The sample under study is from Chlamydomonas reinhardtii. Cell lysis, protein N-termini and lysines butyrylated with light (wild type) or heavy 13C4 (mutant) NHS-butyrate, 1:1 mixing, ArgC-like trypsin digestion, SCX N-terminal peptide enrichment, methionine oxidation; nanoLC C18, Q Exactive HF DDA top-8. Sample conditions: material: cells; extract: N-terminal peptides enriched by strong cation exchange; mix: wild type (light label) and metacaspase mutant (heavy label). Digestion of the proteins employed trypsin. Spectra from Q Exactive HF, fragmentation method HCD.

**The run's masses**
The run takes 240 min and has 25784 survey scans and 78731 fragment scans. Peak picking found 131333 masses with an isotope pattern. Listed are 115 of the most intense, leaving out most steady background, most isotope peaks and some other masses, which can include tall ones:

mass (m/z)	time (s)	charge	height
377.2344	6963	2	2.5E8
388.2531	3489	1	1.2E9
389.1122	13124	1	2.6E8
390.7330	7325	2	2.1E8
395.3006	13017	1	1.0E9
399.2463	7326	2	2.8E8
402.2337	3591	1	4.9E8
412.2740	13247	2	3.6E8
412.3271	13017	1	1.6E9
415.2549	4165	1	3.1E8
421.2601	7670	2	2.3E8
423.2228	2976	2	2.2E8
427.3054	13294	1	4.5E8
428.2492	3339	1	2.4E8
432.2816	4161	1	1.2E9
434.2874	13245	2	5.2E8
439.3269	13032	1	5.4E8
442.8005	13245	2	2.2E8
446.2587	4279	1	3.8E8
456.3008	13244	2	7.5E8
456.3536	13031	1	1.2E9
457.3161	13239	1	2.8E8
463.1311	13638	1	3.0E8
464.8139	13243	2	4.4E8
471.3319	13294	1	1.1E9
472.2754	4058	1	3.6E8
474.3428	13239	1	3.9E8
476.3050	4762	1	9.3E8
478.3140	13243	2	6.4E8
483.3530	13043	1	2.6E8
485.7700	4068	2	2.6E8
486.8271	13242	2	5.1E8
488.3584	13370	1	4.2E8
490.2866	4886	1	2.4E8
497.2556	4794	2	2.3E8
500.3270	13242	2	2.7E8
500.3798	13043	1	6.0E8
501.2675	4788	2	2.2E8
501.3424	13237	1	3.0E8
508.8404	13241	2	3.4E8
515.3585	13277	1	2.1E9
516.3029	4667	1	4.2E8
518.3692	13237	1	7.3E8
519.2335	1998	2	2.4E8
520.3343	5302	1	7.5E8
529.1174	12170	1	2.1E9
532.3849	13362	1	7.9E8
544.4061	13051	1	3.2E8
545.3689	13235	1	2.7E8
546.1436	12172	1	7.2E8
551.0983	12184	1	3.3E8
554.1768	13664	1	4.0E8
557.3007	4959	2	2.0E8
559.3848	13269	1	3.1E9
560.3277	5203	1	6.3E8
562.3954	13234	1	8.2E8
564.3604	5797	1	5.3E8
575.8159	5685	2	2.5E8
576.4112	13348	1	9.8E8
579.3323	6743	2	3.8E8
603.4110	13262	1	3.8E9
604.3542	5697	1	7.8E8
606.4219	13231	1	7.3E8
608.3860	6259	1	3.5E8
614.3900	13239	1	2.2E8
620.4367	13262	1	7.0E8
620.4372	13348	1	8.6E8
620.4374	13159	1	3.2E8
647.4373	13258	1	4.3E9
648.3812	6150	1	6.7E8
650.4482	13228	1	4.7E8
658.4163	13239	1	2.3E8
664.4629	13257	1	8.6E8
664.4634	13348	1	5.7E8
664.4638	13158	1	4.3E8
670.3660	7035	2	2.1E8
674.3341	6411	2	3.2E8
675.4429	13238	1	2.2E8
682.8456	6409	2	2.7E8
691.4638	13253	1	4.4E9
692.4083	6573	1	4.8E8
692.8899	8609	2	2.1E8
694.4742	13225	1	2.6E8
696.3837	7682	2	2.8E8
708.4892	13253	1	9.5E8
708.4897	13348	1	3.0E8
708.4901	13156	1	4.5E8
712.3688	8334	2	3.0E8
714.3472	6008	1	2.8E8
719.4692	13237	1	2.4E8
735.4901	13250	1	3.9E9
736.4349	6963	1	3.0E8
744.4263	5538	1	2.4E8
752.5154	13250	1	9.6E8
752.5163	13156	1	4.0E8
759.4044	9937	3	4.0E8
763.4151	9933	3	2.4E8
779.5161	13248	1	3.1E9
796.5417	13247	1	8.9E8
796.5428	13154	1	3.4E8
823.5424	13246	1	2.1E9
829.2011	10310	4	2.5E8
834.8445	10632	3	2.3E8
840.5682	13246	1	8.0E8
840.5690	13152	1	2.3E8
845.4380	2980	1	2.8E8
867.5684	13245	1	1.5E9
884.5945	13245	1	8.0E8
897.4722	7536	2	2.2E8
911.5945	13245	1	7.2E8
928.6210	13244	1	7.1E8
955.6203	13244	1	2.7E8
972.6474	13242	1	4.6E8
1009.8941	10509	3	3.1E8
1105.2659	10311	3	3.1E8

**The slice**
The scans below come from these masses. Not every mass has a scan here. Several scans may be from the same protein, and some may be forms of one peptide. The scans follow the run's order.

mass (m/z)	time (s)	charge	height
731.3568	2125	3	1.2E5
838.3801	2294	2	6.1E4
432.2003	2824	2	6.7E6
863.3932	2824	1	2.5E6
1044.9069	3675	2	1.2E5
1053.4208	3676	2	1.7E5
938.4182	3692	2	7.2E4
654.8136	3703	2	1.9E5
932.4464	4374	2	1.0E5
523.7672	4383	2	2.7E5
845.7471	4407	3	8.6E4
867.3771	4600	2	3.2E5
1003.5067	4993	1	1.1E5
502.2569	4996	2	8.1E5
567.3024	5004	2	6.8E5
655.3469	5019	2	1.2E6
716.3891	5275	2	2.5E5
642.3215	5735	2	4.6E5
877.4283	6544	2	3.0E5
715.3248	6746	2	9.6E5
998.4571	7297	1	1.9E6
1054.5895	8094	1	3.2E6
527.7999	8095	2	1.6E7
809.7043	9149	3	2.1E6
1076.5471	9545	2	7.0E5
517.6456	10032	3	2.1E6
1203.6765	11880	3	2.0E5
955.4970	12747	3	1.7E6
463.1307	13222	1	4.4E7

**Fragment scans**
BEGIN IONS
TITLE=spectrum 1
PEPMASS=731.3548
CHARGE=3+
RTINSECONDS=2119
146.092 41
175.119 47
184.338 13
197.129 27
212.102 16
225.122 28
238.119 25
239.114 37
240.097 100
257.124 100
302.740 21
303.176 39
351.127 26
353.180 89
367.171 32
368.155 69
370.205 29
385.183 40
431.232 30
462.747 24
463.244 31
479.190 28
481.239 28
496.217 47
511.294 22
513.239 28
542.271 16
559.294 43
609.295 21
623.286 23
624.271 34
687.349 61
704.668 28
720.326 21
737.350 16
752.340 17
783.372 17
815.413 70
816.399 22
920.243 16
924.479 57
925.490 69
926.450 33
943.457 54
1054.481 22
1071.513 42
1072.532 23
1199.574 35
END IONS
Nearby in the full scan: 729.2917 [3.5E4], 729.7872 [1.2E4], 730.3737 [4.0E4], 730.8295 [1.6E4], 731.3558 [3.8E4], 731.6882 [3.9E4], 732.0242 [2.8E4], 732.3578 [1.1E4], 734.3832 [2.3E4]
Peptide: (pyro)-QLQQQQQQQQQQQQQQR
Conf.: very high, 99%
Protein: SBP-type domain-containing protein (CHLRE_07g335150v5, A0A2K3DK76)
Peak annotations:
175.12,y1
303.18,y2
431.23,y3
559.29,y4
687.35,y5
815.41,y6
943.46,y7
1071.51,y8
1199.57,y9
225.12,b2
353.18,b3
481.24,b4
609.30,b5
737.35,b6
542.27,y4-NH3
926.45,y7-NH3
1054.48,y8-NH3
720.33,b6-NH3
197.13,a2
257.12,internal QQ
370.21,internal LQQ
385.18,internal QQQ
513.24,internal QQQQ

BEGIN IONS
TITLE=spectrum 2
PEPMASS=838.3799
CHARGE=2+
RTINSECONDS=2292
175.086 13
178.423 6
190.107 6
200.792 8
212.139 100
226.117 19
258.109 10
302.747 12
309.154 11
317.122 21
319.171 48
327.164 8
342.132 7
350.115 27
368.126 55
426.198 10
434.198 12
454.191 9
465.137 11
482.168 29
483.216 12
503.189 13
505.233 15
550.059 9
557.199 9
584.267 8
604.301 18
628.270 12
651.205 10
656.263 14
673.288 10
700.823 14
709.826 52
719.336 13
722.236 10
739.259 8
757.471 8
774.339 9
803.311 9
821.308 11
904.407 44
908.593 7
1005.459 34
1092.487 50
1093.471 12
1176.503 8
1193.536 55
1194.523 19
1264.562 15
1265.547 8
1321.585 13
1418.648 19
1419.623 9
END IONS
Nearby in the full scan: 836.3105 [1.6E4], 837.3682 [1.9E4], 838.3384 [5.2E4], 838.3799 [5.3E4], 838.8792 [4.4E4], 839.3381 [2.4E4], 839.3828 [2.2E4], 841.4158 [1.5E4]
Peptide: AADPGATSTGQDVADGSR
Conf.: very high, 99%
Protein: Uncharacterized protein (CHLRE_08g358559v5, A0A2K3DG83)
Peak annotations:
319.17,y3
434.20,y4
505.23,y5
604.30,y6
719.34,y7
904.41,y9
1005.46,y10
1092.49,y11
1193.54,y12
1264.56,y13
1321.59,y14
1418.65,y15
709.83,y15(2+)
258.11,b3
483.22,b6
584.27,b7
1176.50,y12-NH3
700.82,y15-H2O(2+)
226.12,internal PGA
327.16,internal PGAT

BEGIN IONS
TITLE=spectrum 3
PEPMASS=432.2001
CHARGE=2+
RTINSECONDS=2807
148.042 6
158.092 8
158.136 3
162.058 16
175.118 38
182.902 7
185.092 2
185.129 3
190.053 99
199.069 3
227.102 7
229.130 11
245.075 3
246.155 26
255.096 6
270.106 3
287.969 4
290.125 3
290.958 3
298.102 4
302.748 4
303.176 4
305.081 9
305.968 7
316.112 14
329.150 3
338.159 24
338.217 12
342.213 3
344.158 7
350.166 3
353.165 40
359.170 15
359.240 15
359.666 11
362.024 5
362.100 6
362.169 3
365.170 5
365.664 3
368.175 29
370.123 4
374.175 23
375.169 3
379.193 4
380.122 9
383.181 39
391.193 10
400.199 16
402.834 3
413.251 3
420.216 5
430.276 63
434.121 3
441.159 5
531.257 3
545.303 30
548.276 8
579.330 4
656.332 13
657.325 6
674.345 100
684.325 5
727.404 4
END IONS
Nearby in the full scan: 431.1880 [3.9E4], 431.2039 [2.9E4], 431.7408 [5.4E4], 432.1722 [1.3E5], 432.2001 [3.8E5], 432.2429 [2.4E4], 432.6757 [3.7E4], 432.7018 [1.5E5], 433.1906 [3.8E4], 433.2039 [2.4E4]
Peptide: (ac)-M(ox)EDALAR
Conf.: very high, 99%
Protein: Coiled-coil domain-containing protein 12 (CHLRE_12g518300v5, A8J673)
Peak annotations:
175.12,y1
246.16,y2
359.24,y3
430.28,y4
545.30,y5
674.35,y6
190.05,b1
434.12,b3
158.09,y1-NH3
229.13,y2-NH3
342.21,y3-NH3
413.25,y4-NH3
656.33,y6-H2O
255.10,b2-CH4SO
370.12,b3-CH4SO
441.16,b4-CH4SO
162.06,a1
400.20,precursor-CH4SO(2+)
185.13,internal AL
245.08,internal ED
298.10,internal EDA-H2O
316.11,internal EDA

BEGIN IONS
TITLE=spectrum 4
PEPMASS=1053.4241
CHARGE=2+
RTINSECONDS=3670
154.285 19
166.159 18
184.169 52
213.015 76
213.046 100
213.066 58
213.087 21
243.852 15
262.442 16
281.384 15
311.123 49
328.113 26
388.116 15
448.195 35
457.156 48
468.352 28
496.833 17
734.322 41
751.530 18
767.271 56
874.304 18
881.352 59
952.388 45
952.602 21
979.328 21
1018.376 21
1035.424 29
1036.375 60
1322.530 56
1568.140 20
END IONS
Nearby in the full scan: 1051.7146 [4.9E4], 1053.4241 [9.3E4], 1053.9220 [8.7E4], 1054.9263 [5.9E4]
Peptide: QAHQNTAM(ox)ATGPDPDDEYE
Conf.: low, 60%
Protein: ATP-dependent Clp protease ATP-binding subunit CLPT3, chloroplastic (CLPT3, A8ID95), if the peptide is right
Peak annotations:
311.12,y2
767.27,y6
1036.38,y9
1018.38,y9-H2O
448.20,b4-NH3
734.32,b7-NH3
881.35,b8-NH3
952.39,b9-NH3
1322.53,b13-NH3
328.11,internal DPD
457.16,internal PDDE

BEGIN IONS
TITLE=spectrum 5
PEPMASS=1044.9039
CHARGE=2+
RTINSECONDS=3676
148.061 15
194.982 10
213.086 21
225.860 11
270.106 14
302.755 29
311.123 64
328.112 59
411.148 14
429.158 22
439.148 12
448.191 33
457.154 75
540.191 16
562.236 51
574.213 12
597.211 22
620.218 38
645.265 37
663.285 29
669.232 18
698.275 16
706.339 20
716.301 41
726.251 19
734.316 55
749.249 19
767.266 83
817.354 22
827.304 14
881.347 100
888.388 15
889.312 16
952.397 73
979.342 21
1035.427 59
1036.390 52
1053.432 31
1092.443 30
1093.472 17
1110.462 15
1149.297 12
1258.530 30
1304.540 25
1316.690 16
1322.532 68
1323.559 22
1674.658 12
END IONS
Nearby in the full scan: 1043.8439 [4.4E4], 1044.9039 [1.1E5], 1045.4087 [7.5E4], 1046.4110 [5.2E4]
Peptide: (pyro)-QAHQNTAM(ox)ATGPDPDDEYE
Conf.: very high, 99%
Protein: ATP-dependent Clp protease ATP-binding subunit CLPT3, chloroplastic (CLPT3, A8ID95)
Peak annotations:
148.06,y1
311.12,y2
767.27,y6
979.34,y8
1036.39,y9
448.19,b4
562.24,b5
663.29,b6
734.32,b7
881.35,b8
952.40,b9
1053.43,b10
1110.46,b11
1322.53,b13
749.25,y6-H2O
645.27,b6-H2O
716.30,b7-H2O
817.35,b8-CH4SO
888.39,b9-CH4SO
1035.43,b10-H2O
1092.44,b11-H2O
1304.54,b13-H2O
213.09,internal PD
270.11,internal GPD
328.11,internal DPD
457.15,internal PDDE
540.19,internal PDPDD
620.22,internal PDDEY
669.23,internal PDPDDE

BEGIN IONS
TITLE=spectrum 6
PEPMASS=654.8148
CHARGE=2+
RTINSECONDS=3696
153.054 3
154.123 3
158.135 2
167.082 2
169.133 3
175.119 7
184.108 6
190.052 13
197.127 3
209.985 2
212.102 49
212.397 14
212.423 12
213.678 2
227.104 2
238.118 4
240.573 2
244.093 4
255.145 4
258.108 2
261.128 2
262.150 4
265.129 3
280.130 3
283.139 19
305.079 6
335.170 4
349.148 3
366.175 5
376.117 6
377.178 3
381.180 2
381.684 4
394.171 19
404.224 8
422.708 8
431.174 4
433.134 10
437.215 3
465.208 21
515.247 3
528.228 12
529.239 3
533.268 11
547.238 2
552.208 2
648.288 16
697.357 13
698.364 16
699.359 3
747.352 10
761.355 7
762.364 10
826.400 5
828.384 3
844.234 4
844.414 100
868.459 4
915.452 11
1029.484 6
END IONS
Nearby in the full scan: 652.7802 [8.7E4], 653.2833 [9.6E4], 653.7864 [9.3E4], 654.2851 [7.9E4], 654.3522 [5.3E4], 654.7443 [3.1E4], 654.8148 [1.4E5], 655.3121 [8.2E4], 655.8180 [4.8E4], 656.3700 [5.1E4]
Peptide: (pyro)-QAPNAPVDEAASR
Conf.: very high, 99%
Protein: Uncharacterized protein (CHLRE_17g736750v5, A0A2K3CRF8)
Peak annotations:
175.12,y1
262.15,y2
404.22,y4
533.27,y5
648.29,y6
747.35,y7
844.41,y8
422.71,y8(2+)
915.45,y9
1029.48,y10
515.25,y10(2+)
280.13,b3
394.17,b4
465.21,b5
826.40,y8-H2O
366.18,a4
437.22,a5
169.13,internal PV-CO
184.11,internal PN-CO
197.13,internal PV
212.10,internal PN
283.14,internal APN

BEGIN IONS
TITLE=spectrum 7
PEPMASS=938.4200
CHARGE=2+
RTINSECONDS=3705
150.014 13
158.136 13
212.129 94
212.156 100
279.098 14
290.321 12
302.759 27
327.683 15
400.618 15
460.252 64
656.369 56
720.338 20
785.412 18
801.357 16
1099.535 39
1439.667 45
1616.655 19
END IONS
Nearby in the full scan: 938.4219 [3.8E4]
Peptide: ASYDPNEGQEEPVPSTR
Conf.: high, 90%
Protein: Tubby C-terminal domain-containing protein (CHLRE_12g520650v5, A8J5Y5)
Peak annotations:
460.25,y4
656.37,y6
785.41,y7
1099.54,y10
1439.67,y13
720.34,y13(2+)
279.10,internal YD

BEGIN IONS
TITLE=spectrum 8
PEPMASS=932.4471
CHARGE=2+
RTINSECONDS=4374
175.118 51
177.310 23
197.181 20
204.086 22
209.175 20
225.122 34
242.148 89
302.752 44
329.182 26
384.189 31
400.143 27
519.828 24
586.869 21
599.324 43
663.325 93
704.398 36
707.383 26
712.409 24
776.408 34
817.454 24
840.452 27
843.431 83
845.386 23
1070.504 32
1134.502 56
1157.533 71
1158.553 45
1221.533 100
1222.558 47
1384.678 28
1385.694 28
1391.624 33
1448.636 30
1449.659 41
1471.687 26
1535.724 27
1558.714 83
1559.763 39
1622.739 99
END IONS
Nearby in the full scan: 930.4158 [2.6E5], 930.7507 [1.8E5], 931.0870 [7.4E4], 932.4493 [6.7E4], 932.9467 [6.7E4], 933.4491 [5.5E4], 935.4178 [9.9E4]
Peptide: IQSSGGLSDDQINQM(ox)VR
Conf.: very high, 99%
Protein: Uncharacterized protein (CHLRE_09g393200v5, A0A2K3DDD4)
Peak annotations:
175.12,y1
663.33,y5
776.41,y6
1134.50,y9
1221.53,y10
1535.72,y14
1622.74,y15
242.15,b2
329.18,b3
845.39,b9
599.32,y5-CH4SO
712.41,y6-CH4SO
1384.68,y13-CH4SO
225.12,b2-NH3

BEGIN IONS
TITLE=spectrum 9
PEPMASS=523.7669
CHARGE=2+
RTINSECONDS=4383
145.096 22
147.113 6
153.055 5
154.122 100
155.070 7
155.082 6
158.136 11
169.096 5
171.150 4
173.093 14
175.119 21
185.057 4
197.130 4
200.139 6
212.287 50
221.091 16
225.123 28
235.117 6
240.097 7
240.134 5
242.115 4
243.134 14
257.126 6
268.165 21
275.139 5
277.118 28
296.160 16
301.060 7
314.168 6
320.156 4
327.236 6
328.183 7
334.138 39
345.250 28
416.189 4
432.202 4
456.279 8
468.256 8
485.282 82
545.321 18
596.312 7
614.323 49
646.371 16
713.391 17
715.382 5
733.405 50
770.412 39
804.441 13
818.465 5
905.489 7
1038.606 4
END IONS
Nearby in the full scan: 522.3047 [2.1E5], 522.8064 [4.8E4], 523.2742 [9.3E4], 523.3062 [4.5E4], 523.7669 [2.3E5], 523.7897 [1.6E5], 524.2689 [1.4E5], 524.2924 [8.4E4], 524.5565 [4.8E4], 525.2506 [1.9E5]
Peptide: (ac)-AYGVEPAAAR
Conf.: high, 90%
Protein: Timeless N-terminal domain-containing protein (CHLRE_06g284850v5, A0A2K3DPW6)
Peak annotations:
175.12,y1
485.28,y5
614.32,y6
713.39,y7
770.41,y8
277.12,b2
334.14,b3
468.26,y5-NH3
596.31,y6-H2O
240.13,internal PAA

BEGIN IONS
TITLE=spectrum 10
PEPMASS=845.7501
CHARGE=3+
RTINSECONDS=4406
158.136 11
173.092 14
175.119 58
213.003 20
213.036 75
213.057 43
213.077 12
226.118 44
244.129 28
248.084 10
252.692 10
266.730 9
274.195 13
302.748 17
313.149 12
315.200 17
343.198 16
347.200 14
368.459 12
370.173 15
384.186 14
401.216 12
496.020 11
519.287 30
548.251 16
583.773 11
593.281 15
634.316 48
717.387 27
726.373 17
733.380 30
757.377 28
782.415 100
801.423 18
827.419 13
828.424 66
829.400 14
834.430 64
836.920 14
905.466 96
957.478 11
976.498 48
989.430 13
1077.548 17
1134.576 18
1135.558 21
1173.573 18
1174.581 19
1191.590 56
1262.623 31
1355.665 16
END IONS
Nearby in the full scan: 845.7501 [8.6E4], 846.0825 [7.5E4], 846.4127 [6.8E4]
Peptide: ATAVSGPAASGSSSAAAGGTAATVDTATAR
Conf.: very high, 99%
Protein: Peptidase S54 rhomboid domain-containing protein (CHLRE_01g044450v5, A0A2K3E7M0)
Peak annotations:
175.12,y1
347.20,y3
519.29,y5
634.32,y6
733.38,y7
834.43,y8
905.47,y9
976.50,y10
1077.55,y11
1134.58,y12
1191.59,y13
1262.62,y14
173.09,b2
244.13,b3
343.20,b4
726.37,b9
957.48,b12
401.22,y4-NH3
1173.57,y13-H2O
1174.58,y13-NH3
226.12,b3-H2O
315.20,a4
313.15,internal SGPA
384.19,internal PAASG

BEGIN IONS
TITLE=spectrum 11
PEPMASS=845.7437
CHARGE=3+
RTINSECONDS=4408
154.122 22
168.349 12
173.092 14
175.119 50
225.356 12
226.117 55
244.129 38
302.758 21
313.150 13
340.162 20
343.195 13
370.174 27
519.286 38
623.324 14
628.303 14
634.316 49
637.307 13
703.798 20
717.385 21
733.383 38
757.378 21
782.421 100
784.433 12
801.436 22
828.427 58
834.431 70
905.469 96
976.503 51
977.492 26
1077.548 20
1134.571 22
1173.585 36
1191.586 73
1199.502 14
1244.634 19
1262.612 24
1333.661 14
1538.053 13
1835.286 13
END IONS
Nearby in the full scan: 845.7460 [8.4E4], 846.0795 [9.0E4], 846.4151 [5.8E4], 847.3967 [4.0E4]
Same precursor as scan 10 and at about the same time. Recurring here: scan 10's y7, y8, y9, y10, y11, y12, y13 and y14.
Peptide: ATAVSGPAASGSSSAAAGGTAATVDTATAR
Conf.: very high, 99%
Protein: Peptidase S54 rhomboid domain-containing protein (CHLRE_01g044450v5, A0A2K3E7M0)
Peak annotations:
175.12,y1
519.29,y5
634.32,y6
733.38,y7
834.43,y8
905.47,y9
976.50,y10
1077.55,y11
1134.57,y12
1191.59,y13
1262.61,y14
1333.66,y15
173.09,b2
244.13,b3
343.20,b4
1173.59,y13-H2O
1244.63,y14-H2O
226.12,b3-H2O
313.15,internal SGPA

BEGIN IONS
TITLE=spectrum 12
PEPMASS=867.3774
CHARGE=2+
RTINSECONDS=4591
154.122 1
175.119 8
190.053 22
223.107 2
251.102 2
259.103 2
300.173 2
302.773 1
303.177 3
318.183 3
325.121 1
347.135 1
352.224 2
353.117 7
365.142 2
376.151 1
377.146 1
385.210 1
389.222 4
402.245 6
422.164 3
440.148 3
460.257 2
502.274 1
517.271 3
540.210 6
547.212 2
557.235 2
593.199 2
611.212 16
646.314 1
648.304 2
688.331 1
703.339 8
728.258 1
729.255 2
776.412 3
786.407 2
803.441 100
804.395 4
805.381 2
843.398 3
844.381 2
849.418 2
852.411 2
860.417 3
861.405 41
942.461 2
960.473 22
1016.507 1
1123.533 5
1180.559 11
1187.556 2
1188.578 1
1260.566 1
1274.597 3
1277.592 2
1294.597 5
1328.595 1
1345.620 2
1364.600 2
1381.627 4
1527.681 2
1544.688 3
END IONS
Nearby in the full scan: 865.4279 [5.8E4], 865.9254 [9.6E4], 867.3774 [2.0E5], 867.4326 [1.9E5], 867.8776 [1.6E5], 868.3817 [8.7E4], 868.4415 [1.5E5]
Peptide: (ac)-M(ox)YSNGYVGTGEDVQR
Conf.: very high, 99%
Protein: X-chromosome-associated protein 5 (XAP5, A0A159YK42)
Peak annotations:
175.12,y1
303.18,y2
402.25,y3
517.27,y4
646.31,y5
703.34,y6
861.41,y8
960.47,y9
1123.53,y10
1180.56,y11
1294.60,y12
1381.63,y13
1544.69,y14
190.05,b1
353.12,b2
440.15,b3
611.21,b5
843.40,y8-H2O
844.38,y8-NH3
942.46,y9-H2O
1364.60,y13-NH3
1527.68,y14-NH3
376.15,b3-CH4SO
547.21,b5-CH4SO
593.20,b5-H2O
325.12,a2
223.11,internal YS-CO
251.10,internal YS
259.10,internal SNG
347.14,internal YSN-H2O
365.14,internal YSN
422.16,internal YSNG

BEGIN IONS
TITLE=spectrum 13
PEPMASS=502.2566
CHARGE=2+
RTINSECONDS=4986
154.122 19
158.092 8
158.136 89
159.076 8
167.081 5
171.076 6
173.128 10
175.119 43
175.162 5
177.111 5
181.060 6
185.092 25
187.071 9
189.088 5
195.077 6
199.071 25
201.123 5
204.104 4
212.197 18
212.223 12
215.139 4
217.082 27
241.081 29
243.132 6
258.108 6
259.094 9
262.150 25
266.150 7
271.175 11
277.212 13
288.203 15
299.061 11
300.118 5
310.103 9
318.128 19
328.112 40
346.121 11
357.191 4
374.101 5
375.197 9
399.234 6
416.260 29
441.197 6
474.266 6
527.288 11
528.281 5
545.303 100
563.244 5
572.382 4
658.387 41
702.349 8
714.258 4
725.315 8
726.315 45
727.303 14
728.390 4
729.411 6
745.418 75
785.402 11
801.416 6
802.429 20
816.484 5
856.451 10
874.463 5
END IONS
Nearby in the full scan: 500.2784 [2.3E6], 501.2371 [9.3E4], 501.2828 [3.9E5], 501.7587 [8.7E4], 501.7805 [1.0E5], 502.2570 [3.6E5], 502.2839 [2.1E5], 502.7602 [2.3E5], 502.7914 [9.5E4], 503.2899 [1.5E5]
Peptide: (ac)-SESIEQLR
Conf.: very high, 99%
Protein: tRNA/rRNA methyltransferase SpoU type domain-containing protein (CHLRE_01g027350v5, A0A2K3E6I5)
Peak annotations:
175.12,y1
288.20,y2
416.26,y3
545.30,y4
658.39,y5
745.42,y6
874.46,y7
259.09,b2
346.12,b3
158.09,y1-NH3
271.18,y2-NH3
399.23,y3-NH3
527.29,y4-H2O
528.28,y4-NH3
728.39,y6-NH3
856.45,y7-H2O
241.08,b2-H2O
328.11,b3-H2O
441.20,b4-H2O
318.13,a3
173.13,internal SI-CO
189.09,internal ES-CO
199.07,internal ES-H2O
201.12,internal SI
215.14,internal IE-CO
217.08,internal ES
243.13,internal IE
258.11,internal EQ

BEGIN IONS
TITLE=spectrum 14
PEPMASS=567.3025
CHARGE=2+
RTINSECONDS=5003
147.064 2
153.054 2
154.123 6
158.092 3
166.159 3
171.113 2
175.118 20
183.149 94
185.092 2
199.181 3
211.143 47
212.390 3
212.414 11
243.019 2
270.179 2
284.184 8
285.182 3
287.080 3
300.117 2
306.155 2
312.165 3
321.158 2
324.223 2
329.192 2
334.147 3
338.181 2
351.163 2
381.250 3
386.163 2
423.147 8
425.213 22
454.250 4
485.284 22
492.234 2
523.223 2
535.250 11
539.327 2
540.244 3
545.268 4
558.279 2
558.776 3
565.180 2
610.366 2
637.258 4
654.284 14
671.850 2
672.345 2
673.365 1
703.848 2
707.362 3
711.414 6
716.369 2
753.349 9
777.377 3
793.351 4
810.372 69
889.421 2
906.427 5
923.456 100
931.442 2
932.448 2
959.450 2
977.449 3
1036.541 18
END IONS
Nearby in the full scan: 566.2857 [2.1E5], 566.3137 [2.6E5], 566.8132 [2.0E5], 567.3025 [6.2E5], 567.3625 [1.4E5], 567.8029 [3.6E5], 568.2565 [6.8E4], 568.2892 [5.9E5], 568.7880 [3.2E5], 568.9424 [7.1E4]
Peptide: PIIGVNDSYR
Conf.: very high, 99%
Protein: Aspartate aminotransferase (CHLRE_09g387726v5, A8J129)
Peak annotations:
175.12,y1
338.18,y2
425.21,y3
540.24,y4
654.28,y5
753.35,y6
810.37,y7
923.46,y8
1036.54,y9
211.14,b2
324.22,b3
381.25,b4
158.09,y1-NH3
321.16,y2-NH3
637.26,y5-NH3
793.35,y7-NH3
906.43,y8-NH3
183.15,a2
171.11,internal IG
270.18,internal IGV
386.16,internal GVND

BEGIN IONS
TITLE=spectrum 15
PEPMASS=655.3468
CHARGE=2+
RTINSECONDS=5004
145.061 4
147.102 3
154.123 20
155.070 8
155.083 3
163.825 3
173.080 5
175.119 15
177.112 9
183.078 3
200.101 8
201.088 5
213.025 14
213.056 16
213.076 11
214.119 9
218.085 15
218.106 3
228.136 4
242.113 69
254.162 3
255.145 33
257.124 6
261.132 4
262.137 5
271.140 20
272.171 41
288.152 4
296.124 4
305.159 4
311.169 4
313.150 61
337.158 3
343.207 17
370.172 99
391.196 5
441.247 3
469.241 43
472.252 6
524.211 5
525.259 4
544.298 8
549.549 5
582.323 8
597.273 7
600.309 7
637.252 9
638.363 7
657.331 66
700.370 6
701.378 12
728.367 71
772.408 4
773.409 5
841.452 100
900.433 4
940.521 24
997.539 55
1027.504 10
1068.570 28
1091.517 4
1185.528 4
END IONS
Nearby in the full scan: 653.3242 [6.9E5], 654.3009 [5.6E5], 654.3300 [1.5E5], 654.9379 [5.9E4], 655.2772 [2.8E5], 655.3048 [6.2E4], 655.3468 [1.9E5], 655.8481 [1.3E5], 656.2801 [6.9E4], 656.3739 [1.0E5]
Peptide: (ac)-AQAGVLAGQEAPR
Conf.: very high, 99%
Protein: Structural maintenance of chromosomes protein (CHLRE_12g493400v5, A0A2K3D1W3)
Peak annotations:
175.12,y1
272.17,y2
343.21,y3
472.25,y4
600.31,y5
657.33,y6
728.37,y7
841.45,y8
940.52,y9
997.54,y10
1068.57,y11
242.11,b2
313.15,b3
370.17,b4
469.24,b5
582.32,b6
254.16,y2-H2O
255.15,y2-NH3
296.12,b3-NH3
214.12,a2
441.25,a5
200.10,internal QA
201.09,internal EA
228.14,internal AGV
257.12,internal QAG

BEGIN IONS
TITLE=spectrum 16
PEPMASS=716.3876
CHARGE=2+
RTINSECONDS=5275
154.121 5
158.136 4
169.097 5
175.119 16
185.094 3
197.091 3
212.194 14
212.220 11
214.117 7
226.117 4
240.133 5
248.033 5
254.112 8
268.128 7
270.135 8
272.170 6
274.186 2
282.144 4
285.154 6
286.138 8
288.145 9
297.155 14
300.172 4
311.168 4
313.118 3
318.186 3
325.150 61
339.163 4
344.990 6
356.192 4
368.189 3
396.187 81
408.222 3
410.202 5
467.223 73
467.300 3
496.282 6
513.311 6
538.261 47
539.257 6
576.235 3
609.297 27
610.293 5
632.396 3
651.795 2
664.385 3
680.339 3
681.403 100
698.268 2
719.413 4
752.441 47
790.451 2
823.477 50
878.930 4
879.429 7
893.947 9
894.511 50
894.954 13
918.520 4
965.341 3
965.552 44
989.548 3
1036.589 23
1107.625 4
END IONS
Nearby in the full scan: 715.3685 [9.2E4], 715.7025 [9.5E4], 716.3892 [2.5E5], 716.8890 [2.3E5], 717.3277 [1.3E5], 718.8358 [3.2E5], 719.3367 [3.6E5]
Peptide: (pyro)-QAAAAAAAAAPAPAAVR
Conf.: very high, 99%
Protein: SCD domain-containing protein (CHLRE_17g736400v5, A0A2K3CRF0)
Peak annotations:
175.12,y1
274.19,y2
513.31,y5
681.40,y7
752.44,y8
823.48,y9
894.51,y10
965.55,y11
1036.59,y12
1107.63,y13
254.11,b3
325.15,b4
396.19,b5
467.22,b6
538.26,b7
609.30,b8
680.34,b9
496.28,y5-NH3
226.12,a3
297.16,a4
368.19,a5
169.10,internal AP
214.12,internal AAA
240.13,internal AAP
285.15,internal AAAA
311.17,internal AAAP
408.22,internal PAPAA

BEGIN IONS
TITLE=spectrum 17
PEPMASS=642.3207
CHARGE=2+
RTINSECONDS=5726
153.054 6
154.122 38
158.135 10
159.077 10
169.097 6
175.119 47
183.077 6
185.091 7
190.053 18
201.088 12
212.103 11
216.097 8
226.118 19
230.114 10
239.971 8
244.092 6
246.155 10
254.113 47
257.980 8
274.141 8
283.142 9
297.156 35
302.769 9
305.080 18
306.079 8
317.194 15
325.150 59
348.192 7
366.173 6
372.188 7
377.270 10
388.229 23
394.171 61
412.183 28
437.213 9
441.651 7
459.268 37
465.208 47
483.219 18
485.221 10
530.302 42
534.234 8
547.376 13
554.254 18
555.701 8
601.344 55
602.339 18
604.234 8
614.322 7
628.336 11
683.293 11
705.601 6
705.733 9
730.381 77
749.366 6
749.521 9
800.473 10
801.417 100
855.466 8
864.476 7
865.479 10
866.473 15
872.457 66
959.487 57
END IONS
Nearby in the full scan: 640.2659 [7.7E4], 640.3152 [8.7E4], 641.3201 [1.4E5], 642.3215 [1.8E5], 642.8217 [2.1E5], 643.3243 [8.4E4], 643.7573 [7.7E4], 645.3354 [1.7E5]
Peptide: (pyro)-QAAASAAEAAAAAAR
Conf.: very high, 99%
Protein: J domain-containing protein (CHLRE_01g009450v5, A0A2K3E5B3)
Peak annotations:
175.12,y1
246.16,y2
317.19,y3
388.23,y4
459.27,y5
530.30,y6
601.34,y7
730.38,y8
801.42,y9
872.46,y10
959.49,y11
183.08,b2
254.11,b3
325.15,b4
412.18,b5
483.22,b6
554.25,b7
683.29,b8
394.17,b5-H2O
465.21,b6-H2O
226.12,a3
297.16,a4
159.08,internal AS
201.09,internal AE
212.10,internal AAS-H2O
230.11,internal AAS

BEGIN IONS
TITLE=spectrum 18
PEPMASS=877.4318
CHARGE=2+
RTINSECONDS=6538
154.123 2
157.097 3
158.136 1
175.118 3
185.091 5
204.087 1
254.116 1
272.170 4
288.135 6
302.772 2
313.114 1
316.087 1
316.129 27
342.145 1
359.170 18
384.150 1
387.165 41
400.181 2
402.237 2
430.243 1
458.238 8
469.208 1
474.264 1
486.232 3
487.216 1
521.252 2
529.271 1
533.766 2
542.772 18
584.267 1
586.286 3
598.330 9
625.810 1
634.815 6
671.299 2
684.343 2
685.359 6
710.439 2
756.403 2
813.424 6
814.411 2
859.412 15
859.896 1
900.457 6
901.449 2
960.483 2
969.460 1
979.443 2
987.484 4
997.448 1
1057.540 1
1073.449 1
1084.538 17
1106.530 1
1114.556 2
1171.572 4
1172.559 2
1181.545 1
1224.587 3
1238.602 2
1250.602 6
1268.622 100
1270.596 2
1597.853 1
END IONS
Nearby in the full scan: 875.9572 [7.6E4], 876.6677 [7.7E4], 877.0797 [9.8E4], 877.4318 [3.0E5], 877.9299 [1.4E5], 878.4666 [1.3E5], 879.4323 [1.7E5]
Peptide: (pyro)-QGFAVPSPSSGASPAGTPR
Conf.: very high, 99%
Protein: Probable ubiquitin carboxyl-terminal hydrolase MINDY-4 (CHLRE_06g286600v5, A0A2K3DQ08)
Peak annotations:
175.12,y1
272.17,y2
430.24,y4
598.33,y6
685.36,y7
756.40,y8
813.42,y9
900.46,y10
987.48,y11
1084.54,y12
542.77,y12(2+)
1171.57,y13
586.29,y13(2+)
1268.62,y14
634.82,y14(2+)
684.34,y15(2+)
316.13,b3
387.17,b4
486.23,b5
969.46,y11-H2O
533.77,y12-H2O(2+)
1250.60,y14-H2O
625.81,y14-H2O(2+)
469.21,b5-NH3
288.14,a3
359.17,a4
458.24,a5
157.10,internal PS-CO
185.09,internal PS
400.18,internal PSSGA
487.22,internal PSSGAS

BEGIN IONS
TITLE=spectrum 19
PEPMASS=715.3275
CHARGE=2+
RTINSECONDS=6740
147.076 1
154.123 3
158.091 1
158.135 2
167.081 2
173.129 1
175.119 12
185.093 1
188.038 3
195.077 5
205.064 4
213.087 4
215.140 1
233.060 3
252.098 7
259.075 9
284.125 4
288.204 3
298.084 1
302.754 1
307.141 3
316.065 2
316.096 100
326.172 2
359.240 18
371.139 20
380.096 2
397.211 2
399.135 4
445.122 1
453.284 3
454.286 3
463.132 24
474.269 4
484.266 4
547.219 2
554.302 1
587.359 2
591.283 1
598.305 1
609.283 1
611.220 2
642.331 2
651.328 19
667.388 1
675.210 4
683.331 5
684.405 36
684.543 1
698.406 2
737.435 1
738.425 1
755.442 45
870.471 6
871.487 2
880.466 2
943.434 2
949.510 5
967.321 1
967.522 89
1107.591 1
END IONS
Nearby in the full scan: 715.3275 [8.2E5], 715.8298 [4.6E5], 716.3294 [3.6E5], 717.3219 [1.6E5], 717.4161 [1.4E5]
Peptide: (pyro)-QM(ox)GM(ox)PDAPLDALR
Conf.: very high, 99%
Protein: STI1 domain-containing protein (CHLRE_02g092550v5, A0A2K3E1C5)
Peak annotations:
175.12,y1
288.20,y2
359.24,y3
474.27,y4
684.41,y6
755.44,y7
870.47,y8
967.52,y9
484.27,y9(2+)
259.08,b2
316.10,b3
463.13,b4
675.21,b6
158.09,y1-NH3
737.44,y7-H2O
949.51,y9-H2O
195.08,b2-CH4SO
252.10,b3-CH4SO
298.08,b3-H2O
399.14,b4-CH4SO
445.12,b4-H2O
683.33,precursor-CH4SO(2+)
185.09,internal PD-CO
205.06,internal M(ox)G
213.09,internal PD
284.13,internal PDA
326.17,internal PLD
397.21,internal DAPL

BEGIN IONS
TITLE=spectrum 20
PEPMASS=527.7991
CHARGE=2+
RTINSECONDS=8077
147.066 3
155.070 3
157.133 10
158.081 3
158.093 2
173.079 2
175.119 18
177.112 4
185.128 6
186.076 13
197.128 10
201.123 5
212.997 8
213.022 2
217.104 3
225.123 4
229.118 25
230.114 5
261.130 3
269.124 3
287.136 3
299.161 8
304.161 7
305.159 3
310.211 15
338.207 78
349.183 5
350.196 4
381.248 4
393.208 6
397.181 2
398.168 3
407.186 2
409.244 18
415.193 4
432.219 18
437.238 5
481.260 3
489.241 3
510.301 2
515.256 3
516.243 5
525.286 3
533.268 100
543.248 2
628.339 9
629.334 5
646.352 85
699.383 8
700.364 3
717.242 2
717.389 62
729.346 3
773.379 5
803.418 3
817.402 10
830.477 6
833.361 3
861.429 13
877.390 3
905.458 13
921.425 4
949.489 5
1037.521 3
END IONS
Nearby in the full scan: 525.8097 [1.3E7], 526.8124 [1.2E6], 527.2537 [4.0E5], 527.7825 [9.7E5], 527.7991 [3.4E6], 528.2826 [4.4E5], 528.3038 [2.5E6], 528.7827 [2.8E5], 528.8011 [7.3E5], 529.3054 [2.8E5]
Peptide: (pyro)-QLLALTQER
Conf.: very high, 99%
Protein: Aspartate aminotransferase (CHLRE_09g387726v5, A8J129)
Peak annotations:
175.12,y1
304.16,y2
432.22,y3
533.27,y4
646.35,y5
717.39,y6
830.48,y7
225.12,b2
338.21,b3
409.24,b4
158.09,y1-NH3
287.14,y2-NH3
415.19,y3-NH3
515.26,y4-H2O
516.24,y4-NH3
628.34,y5-H2O
699.38,y6-H2O
700.36,y6-NH3
350.20,y6-H2O(2+)
197.13,a2
310.21,a3
381.25,a4
157.13,internal LA-CO
185.13,internal LA
230.11,internal TQ

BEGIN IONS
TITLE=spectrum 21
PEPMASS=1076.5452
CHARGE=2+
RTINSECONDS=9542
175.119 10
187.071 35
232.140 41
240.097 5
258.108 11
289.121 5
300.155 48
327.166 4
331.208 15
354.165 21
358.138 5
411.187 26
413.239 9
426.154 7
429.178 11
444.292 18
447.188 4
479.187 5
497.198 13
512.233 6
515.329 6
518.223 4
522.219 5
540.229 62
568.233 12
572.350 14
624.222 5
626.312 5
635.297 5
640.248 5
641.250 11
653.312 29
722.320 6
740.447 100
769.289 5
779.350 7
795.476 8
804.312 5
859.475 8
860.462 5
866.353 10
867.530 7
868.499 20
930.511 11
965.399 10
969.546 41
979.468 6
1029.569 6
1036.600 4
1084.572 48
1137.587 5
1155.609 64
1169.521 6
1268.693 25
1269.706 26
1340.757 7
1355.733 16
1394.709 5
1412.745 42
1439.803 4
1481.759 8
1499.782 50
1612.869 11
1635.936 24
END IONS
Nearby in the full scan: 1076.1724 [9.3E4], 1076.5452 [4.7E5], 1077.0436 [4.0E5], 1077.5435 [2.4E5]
Peptide: (pyro)-QELGELSGSLADTQPAGALVGR
Conf.: very high, 99%
Protein: RNA cytidine acetyltransferase (CHLRE_03g192850v5, A0A2K3DYI2)
Peak annotations:
175.12,y1
232.14,y2
331.21,y3
444.29,y4
515.33,y5
572.35,y6
740.45,y8
868.50,y9
969.55,y10
1084.57,y11
1155.61,y12
1268.69,y13
1355.73,y14
1412.75,y15
1499.78,y16
1612.87,y17
354.17,b3
411.19,b4
540.23,b5
653.31,b6
1481.76,y16-H2O
522.22,b5-H2O
635.30,b6-H2O
779.35,b8-H2O
979.47,b10-H2O
512.23,a5
187.07,internal GE
300.16,internal ELG
327.17,internal TQP
413.24,internal LGEL
1269.71,y13 13C

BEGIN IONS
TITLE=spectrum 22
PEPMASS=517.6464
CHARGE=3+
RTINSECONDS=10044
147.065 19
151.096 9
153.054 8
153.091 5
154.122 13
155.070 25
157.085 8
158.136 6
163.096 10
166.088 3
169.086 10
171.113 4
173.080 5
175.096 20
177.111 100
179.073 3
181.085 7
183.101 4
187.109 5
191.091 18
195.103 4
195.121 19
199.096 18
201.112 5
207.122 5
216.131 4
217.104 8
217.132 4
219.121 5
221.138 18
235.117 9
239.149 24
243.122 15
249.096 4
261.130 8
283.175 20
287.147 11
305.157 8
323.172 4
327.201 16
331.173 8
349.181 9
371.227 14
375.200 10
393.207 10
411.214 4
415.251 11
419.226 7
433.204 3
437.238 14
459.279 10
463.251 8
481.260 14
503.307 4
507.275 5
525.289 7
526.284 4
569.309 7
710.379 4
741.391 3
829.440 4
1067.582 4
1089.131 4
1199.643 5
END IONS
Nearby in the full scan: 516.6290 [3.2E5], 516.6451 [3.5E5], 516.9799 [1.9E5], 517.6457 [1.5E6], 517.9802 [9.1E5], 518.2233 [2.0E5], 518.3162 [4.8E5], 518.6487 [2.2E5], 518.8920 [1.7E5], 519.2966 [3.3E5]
Peptide: unknown

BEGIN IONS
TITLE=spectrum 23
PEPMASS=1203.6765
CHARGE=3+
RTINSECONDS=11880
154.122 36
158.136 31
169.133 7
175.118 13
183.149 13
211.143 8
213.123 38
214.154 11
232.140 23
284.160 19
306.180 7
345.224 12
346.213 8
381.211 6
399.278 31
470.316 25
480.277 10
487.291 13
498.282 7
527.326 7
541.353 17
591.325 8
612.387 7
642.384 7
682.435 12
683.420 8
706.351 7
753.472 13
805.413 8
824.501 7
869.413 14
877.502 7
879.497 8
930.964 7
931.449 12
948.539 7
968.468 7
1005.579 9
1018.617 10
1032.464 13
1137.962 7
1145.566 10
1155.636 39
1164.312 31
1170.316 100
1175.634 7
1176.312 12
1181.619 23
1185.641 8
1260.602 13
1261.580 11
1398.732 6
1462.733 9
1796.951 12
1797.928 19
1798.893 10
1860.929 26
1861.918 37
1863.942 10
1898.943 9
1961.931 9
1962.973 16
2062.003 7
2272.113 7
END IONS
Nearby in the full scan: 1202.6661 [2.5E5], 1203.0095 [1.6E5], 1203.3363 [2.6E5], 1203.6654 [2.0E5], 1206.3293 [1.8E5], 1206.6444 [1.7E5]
Peptide: no peptide assigned

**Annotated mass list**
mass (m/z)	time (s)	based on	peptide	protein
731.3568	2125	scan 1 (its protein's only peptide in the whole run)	(pyro)-QLQQQQQQQQQQQQQQR	SBP-type domain-containing protein (A0A2K3DK76) (rests on one peptide)
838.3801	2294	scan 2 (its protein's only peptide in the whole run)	AADPGATSTGQDVADGSR	Uncharacterized protein (A0A2K3DG83) (rests on one peptide)
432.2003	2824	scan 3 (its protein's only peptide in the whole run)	(ac)-M(ox)EDALAR	Coiled-coil domain-containing protein 12 (A8J673) (rests on one peptide)
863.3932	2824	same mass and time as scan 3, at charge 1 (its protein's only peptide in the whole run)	(ac)-M(ox)EDALAR	Coiled-coil domain-containing protein 12 (A8J673) (rests on one peptide)
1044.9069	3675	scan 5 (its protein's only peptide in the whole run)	(pyro)-QAHQNTAM(ox)ATGPDPDDEYE	CLPT3 (rests on one peptide)
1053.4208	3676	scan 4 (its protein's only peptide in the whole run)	QAHQNTAM(ox)ATGPDPDDEYE (uncertain)	CLPT3, if the peptide is right (rests on one peptide)
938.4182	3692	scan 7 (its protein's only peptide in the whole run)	ASYDPNEGQEEPVPSTR	Tubby C-terminal domain-containing protein (A8J5Y5) (rests on one peptide)
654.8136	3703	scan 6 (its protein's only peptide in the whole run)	(pyro)-QAPNAPVDEAASR	Uncharacterized protein (A0A2K3CRF8) (rests on one peptide)
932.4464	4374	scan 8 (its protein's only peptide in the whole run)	IQSSGGLSDDQINQM(ox)VR	Uncharacterized protein (A0A2K3DDD4) (rests on one peptide)
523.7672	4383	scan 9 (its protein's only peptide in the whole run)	(ac)-AYGVEPAAAR	Timeless N-terminal domain-containing protein (A0A2K3DPW6) (rests on one peptide)
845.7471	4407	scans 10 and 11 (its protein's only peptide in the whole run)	ATAVSGPAASGSSSAAAGGTAATVDTATAR	Peptidase S54 rhomboid domain-containing protein (A0A2K3E7M0) (rests on one peptide)
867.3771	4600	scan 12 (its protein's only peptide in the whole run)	(ac)-M(ox)YSNGYVGTGEDVQR	XAP5 (rests on one peptide)
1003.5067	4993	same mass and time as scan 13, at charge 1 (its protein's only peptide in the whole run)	(ac)-SESIEQLR	tRNA/rRNA methyltransferase SpoU type domain-containing protein (A0A2K3E6I5) (rests on one peptide)
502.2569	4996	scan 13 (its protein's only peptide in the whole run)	(ac)-SESIEQLR	tRNA/rRNA methyltransferase SpoU type domain-containing protein (A0A2K3E6I5) (rests on one peptide)
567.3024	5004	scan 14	PIIGVNDSYR	Aspartate aminotransferase (A8J129)
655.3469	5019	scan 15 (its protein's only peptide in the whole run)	(ac)-AQAGVLAGQEAPR	Structural maintenance of chromosomes protein (A0A2K3D1W3) (rests on one peptide)
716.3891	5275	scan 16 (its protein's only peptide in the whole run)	(pyro)-QAAAAAAAAAPAPAAVR	SCD domain-containing protein (A0A2K3CRF0) (rests on one peptide)
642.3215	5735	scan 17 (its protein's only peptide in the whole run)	(pyro)-QAAASAAEAAAAAAR	J domain-containing protein (A0A2K3E5B3) (rests on one peptide)
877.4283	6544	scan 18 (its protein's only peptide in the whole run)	(pyro)-QGFAVPSPSSGASPAGTPR	Probable ubiquitin carboxyl-terminal hydrolase MINDY-4 (A0A2K3DQ08) (rests on one peptide)
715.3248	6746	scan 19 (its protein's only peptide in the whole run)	(pyro)-QM(ox)GM(ox)PDAPLDALR	STI1 domain-containing protein (A0A2K3E1C5) (rests on one peptide)
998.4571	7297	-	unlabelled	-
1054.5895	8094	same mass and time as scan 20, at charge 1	(pyro)-QLLALTQER	Aspartate aminotransferase (A8J129)
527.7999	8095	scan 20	(pyro)-QLLALTQER	Aspartate aminotransferase (A8J129)
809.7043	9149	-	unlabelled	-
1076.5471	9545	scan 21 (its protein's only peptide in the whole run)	(pyro)-QELGELSGSLADTQPAGALVGR	RNA cytidine acetyltransferase (A0A2K3DYI2) (rests on one peptide)
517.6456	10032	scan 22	unlabelled	-
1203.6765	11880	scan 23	unlabelled	-
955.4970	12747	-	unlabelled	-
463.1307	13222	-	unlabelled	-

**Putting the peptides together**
- Scans 14 and 20: 2 peptides of Aspartate aminotransferase (CHLRE_09g387726v5, A8J129). These scans cover residues 36-45 and 224-232 of its 433 residues.